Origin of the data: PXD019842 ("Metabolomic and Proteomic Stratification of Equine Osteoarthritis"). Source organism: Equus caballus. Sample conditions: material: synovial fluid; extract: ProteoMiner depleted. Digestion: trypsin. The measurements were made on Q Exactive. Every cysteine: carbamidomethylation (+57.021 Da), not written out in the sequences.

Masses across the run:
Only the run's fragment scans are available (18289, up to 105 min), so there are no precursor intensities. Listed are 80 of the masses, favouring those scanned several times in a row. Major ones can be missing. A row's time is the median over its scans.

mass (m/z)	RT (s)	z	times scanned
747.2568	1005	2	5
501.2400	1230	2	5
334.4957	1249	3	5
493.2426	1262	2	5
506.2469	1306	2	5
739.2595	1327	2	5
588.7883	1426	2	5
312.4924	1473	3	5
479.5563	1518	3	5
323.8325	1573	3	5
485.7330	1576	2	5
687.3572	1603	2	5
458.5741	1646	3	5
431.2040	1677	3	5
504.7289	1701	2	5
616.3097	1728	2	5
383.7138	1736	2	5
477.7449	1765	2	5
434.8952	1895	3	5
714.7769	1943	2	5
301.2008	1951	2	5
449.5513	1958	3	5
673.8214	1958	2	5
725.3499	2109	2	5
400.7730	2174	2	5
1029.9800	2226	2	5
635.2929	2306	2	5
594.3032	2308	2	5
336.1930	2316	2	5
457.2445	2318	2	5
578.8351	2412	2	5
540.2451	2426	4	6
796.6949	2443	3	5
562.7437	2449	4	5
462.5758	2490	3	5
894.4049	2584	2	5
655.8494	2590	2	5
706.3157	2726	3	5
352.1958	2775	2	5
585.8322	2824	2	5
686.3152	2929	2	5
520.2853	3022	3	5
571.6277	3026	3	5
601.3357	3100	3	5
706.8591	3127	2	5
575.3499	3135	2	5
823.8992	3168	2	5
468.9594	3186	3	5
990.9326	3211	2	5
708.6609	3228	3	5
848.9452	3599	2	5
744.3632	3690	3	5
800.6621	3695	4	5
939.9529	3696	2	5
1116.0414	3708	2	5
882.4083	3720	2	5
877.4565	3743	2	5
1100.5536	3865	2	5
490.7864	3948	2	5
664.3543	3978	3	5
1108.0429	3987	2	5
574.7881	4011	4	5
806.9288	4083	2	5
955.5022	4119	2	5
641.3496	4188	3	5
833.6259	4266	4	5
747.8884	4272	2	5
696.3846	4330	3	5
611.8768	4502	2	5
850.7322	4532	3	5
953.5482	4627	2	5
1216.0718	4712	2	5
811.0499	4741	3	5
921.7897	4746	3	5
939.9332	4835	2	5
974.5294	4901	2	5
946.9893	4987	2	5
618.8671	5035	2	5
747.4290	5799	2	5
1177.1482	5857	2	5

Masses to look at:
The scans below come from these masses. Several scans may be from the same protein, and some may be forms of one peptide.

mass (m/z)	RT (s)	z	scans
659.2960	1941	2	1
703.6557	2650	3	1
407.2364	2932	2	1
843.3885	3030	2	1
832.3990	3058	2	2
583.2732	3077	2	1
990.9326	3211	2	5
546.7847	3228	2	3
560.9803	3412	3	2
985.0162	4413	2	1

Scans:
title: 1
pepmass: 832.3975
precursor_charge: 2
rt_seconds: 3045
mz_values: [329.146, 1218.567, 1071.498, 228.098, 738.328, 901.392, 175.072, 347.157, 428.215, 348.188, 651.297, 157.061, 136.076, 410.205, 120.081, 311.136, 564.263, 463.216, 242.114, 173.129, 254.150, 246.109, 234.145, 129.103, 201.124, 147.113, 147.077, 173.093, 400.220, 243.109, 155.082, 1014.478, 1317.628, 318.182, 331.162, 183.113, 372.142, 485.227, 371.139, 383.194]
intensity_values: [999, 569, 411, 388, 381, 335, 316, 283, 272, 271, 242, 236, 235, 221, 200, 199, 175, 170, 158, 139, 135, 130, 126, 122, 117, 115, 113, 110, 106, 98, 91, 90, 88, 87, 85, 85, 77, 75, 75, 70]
First choice: SSATVFGLYSSTDNSK
Certainty: 99%
Peak assignments:
Imm-F: 120.081
y1-H2O: 129.103
Imm-Y: 136.076
a2: 147.077
y1: 147.113
internal-AT-H2O: 155.082
b2-H2O: 157.061
internal-AT: 173.093
internal-TV-CO: 173.129
b2: 175.072
internal-TV-H2O: 183.113
internal-TV: 201.124
b3-H2O: 228.098
y2: 234.145
b3: 246.109
internal-FGL: 318.182
b4-H2O: 329.146
y3-NH3: 331.162
b4: 347.157
y3: 348.188
b5-H2O: 428.215
y4: 463.216
y5: 564.263
y6: 651.297
y7: 738.328
y8: 901.392
y9: 1014.478
y10: 1071.498
y11: 1218.567
y12: 1317.628

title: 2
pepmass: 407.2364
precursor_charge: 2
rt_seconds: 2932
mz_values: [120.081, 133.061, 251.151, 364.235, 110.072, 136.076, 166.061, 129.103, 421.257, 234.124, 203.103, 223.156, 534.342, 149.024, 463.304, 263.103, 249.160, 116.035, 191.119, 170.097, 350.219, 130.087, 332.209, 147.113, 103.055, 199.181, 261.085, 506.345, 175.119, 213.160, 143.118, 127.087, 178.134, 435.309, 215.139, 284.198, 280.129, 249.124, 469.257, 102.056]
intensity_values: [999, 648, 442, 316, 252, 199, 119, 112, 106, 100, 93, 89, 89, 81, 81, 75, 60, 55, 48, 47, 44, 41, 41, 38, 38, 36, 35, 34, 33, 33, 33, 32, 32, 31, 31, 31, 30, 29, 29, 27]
First choice: IHLVAFN
Certainty: 95%
Peak assignments:
Imm-H: 110.072
y1-NH3: 116.035
Imm-F: 120.081
y1: 133.061
internal-LV: 213.160
a2: 223.156
b2: 251.151
y2-NH3: 263.103
y2: 280.129
internal-LVA: 284.198
internal-HLV: 350.219
b3: 364.235
internal-HLVA: 421.257
a4: 435.309
b4: 463.304
a5: 506.345
b5: 534.342

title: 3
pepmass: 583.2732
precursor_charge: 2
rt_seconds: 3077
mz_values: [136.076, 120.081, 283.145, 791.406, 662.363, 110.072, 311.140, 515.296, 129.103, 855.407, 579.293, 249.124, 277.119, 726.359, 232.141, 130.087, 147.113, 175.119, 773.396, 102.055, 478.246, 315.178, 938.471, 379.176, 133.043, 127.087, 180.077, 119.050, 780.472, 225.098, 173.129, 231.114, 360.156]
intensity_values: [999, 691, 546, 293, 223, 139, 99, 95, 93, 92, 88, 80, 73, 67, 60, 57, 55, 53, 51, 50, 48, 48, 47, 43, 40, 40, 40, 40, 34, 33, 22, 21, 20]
First choice: YFEFTVM(ox)GR
Certainty: 99%
Peak assignments:
Imm-E: 102.055
Imm-F: 120.081
Imm-Y: 136.076
y1: 175.119
y4-NH3^2: 231.114
y2: 232.141
internal-FT: 249.124
internal-FE: 277.119
a2: 283.145
b2: 311.140
y3-CH4SO: 315.178
y3: 379.176
y4: 478.246
y5-CH4SO: 515.296
y5: 579.293
y6-CH4SO: 662.363
y6: 726.359
y7-CH4SO: 791.406
y7: 855.407
y8-CH4SO: 938.471

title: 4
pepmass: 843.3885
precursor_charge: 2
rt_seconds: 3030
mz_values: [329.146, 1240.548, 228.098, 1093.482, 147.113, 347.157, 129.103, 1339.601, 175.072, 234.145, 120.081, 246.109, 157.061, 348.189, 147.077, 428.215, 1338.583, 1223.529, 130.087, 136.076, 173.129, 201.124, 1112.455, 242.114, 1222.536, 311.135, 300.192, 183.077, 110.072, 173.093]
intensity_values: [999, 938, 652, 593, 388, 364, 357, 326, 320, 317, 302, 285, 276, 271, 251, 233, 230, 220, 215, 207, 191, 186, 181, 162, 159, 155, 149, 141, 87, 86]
Relative to scan 1, the neutral mass is about 21.98 Da heavier. The peaks in common include scan 1's b2, b3, b4, y1, y2 and y3. Moved by the same mass: scan 1's y10 to 1093.482, y11 to 1240.548.
First choice: SSATVFGLYSSTDNSK plus a sodium ion in place of a proton (+21.982 Da), site not determined
Certainty: 90%
Peak assignments:
Imm-F: 120.081
y1-H2O: 129.103
y1-NH3: 130.087
Imm-Y: 136.076
a2: 147.077
y1: 147.113
b2-H2O: 157.061
internal-AT: 173.093
internal-TV-CO: 173.129
b2: 175.072
internal-TV: 201.124
b3-H2O: 228.098
y2: 234.145
b3: 246.109
b4-H2O: 329.146
b4: 347.157
y3: 348.189
b5-H2O: 428.215
y10: 1093.482
y11-H2O: 1222.536
y11-NH3: 1223.529
y11: 1240.548
b13: 1338.583

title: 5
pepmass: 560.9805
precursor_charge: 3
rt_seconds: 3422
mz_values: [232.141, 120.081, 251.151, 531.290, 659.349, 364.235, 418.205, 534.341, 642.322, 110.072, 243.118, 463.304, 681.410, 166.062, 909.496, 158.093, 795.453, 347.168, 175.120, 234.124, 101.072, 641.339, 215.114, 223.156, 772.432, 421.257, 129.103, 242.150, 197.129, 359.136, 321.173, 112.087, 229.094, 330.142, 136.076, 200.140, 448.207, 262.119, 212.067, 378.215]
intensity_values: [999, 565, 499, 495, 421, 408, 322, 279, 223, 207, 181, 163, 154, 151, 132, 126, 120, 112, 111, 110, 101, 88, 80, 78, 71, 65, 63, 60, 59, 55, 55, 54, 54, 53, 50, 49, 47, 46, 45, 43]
Compared with scan 2, this peptide measures about 867.46 Da heavier. Recurring here: that scan's b2, b3, b4 and b5.
First choice: IHLVAFNNLQLADGR
Certainty: 99%
Peak assignments:
Imm-Q: 101.072
Imm-H: 110.072
Imm-R-NH3: 112.087
Imm-F: 120.081
y1-NH3: 158.093
y1: 175.120
y2-NH3: 215.114
a2: 223.156
internal-NN: 229.094
y2: 232.141
internal-FN-CO: 234.124
internal-LQ: 242.150
b2: 251.151
internal-FN: 262.119
y6-H2O^2: 321.173
y3-NH3: 330.142
y3: 347.168
b3: 364.235
y4: 418.205
internal-HLVA: 421.257
b4: 463.304
y5: 531.290
b5: 534.341
y6-H2O: 641.339
y6-NH3: 642.322
y6: 659.349
b6: 681.410
y7: 772.432
b7: 795.453
b8: 909.496

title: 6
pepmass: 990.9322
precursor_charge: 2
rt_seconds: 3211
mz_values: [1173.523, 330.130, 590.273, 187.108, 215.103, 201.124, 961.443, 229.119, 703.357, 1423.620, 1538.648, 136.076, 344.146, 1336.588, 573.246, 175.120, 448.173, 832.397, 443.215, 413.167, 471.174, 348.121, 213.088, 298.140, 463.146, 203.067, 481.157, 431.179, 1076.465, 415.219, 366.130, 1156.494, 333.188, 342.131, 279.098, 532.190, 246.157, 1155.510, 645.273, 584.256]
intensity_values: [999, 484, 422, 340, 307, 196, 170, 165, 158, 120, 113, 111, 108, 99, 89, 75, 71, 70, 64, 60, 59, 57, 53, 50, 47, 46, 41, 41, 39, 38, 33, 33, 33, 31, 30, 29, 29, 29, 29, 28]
First choice: DVDIDSYPDEELPCSAR
Certainty: 99%
Peak assignments:
Imm-Y: 136.076
y1: 175.120
a2: 187.108
internal-DI-CO: 201.124
internal-DS: 203.067
internal-PD: 213.088
b2: 215.103
internal-DI: 229.119
y2: 246.157
b3: 330.130
y3: 333.188
internal-PDE: 342.131
internal-DID: 344.146
internal-DSY-H2O: 348.121
internal-DSY: 366.130
a4: 415.219
internal-DIDS: 431.179
b4: 443.215
internal-PDEE: 471.174
y5-NH3: 573.246
internal-PDEEL: 584.256
y5: 590.273
b6: 645.273
y6: 703.357
y7: 832.397
y8: 961.443
y9: 1076.465
y10-H2O: 1155.510
y10-NH3: 1156.494
y10: 1173.523
y11: 1336.588
y12: 1423.620
y13: 1538.648

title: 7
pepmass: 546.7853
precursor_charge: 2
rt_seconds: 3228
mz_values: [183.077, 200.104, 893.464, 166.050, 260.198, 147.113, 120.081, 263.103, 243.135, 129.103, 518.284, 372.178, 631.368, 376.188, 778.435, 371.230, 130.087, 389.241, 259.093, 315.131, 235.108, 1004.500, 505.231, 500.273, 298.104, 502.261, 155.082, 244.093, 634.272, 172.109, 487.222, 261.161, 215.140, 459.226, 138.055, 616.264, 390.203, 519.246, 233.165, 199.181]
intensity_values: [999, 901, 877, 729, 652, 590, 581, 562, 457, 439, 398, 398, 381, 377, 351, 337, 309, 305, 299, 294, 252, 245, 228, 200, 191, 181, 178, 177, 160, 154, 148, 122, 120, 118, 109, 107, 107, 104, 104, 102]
First choice: AQDFLEELK
Certainty: 99%
Peak assignments:
Imm-F: 120.081
y1-H2O: 129.103
y1-NH3: 130.087
y1: 147.113
a2: 172.109
b2-NH3: 183.077
b2: 200.104
internal-LE-CO: 215.140
internal-FL-CO: 233.165
internal-DF-CO: 235.108
internal-LE: 243.135
internal-QD: 244.093
internal-EE: 259.093
y2: 260.198
internal-FL: 261.161
internal-DF: 263.103
b3-NH3: 298.104
b3: 315.131
y3-H2O: 371.230
internal-LEE: 372.178
internal-DFL: 376.188
y3: 389.241
internal-FLE: 390.203
y4-H2O: 500.273
y8-H2O^2: 502.261
internal-DFLE: 505.231
y4: 518.284
internal-FLEE: 519.246
y5: 631.368
y6: 778.435
y7: 893.464
y8-NH3: 1004.500

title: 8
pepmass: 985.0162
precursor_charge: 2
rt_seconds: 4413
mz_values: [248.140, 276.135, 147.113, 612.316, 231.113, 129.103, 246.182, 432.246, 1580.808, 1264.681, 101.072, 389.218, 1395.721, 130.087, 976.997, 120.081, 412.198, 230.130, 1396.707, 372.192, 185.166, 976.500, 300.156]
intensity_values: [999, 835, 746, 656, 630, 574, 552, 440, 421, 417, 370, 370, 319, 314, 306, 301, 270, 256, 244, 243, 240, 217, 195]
First choice: QFLGQMTQLNQLLGEVK, carrying a sodium ion in place of a proton (+21.982 Da) at an undetermined site
Certainty: 40%
Peak assignments:
a1: 101.072
Imm-F: 120.081
y1-H2O: 129.103
y1-NH3: 130.087
y1: 147.113
y2: 246.182
a2: 248.140
b2: 276.135
b3-NH3: 372.192
b3: 389.218
parent-NH3^2: 976.500
parent-NH3^2+i: 976.997
y11: 1264.681
y12: 1395.721
y14: 1580.808

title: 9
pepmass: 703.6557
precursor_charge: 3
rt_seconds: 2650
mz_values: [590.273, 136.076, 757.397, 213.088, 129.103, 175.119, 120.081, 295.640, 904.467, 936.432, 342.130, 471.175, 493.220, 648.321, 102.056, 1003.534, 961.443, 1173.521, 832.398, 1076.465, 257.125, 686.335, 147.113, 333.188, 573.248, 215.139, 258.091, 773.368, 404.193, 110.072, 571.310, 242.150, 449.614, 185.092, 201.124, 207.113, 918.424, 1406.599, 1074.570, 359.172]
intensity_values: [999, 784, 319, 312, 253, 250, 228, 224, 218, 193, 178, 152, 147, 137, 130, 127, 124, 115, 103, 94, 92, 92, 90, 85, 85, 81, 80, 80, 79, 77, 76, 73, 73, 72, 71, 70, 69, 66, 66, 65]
Against scan 6, the neutral mass is about 128.10 Da heavier. Shared peaks include that scan's y1, y3, y5, y7, y8, y9 and y10. Shifted by that mass: that scan's b4 to 571.310 (b5 here), b6 to 773.368 (b7 here).
First choice: KDVDIDSYPDEELPCSAR
Certainty: 99%
Peak assignments:
Imm-E: 102.056
Imm-Y: 136.076
y1: 175.119
internal-PD-CO: 185.092
internal-PD: 213.088
internal-PC: 258.091
y5^2: 295.640
y3: 333.188
internal-PDE: 342.130
internal-PDEE: 471.175
y4: 493.220
b5: 571.310
y5-NH3: 573.248
y5: 590.273
b6: 686.335
b7: 773.368
y7: 832.398
b8-H2O: 918.424
b8: 936.432
y8: 961.443
y9: 1076.465
y10: 1173.521
b12: 1406.599

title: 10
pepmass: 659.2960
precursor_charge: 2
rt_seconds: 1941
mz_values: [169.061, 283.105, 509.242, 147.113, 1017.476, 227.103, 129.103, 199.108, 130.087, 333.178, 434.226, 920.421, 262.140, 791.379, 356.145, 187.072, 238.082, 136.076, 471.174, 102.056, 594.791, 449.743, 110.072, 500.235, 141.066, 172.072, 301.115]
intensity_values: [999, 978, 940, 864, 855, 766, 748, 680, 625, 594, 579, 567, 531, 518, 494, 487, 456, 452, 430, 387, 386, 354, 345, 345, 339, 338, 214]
First choice: EGNPEEDLTADK
Certainty: 99%
Peak assignments:
a1: 102.056
y1-H2O: 129.103
y1-NH3: 130.087
y1: 147.113
b2-H2O: 169.061
internal-GN: 172.072
b2: 187.072
internal-PE-CO: 199.108
internal-PE: 227.103
y2: 262.140
b3-H2O: 283.105
b3: 301.115
y3: 333.178
internal-PEE: 356.145
y4: 434.226
internal-PEED: 471.174
y9-H2O^2: 500.235
y9^2: 509.242
y7: 791.379
y8: 920.421
y9: 1017.476

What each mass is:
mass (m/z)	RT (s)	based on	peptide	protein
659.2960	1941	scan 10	EGNPEEDLTADK	CAPG
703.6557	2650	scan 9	KDVDIDSYPDEELPCSAR	THBS4
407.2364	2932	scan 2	IHLVAFN	THBS4
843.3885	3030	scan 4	SSATVFGLYSSTDNSK + a sodium ion in place of a proton (+21.982 Da) (site open)	THBS4
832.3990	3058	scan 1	SSATVFGLYSSTDNSK	THBS4
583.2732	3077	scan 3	YFEFTVM(ox)GR	THBS4
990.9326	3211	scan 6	DVDIDSYPDEELPCSAR	THBS4
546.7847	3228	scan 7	AQDFLEELK	THBS4
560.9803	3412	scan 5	IHLVAFNNLQLADGR	THBS4
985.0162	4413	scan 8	QFLGQMTQLNQLLGEVK, carrying a sodium ion in place of a proton (+21.982 Da) at an undetermined site (only a guess)	THBS4, if the peptide is right

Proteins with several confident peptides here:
- Scans 1, 2, 3, 4, 5, 6, 7 and 9: 7 peptides of Thrombospondin-4 (THBS4, F7E0P3). These scans cover residues 70-94, 109-123, 179-187 and 463-480 of its 961 residues. Scan 8 may belong here too.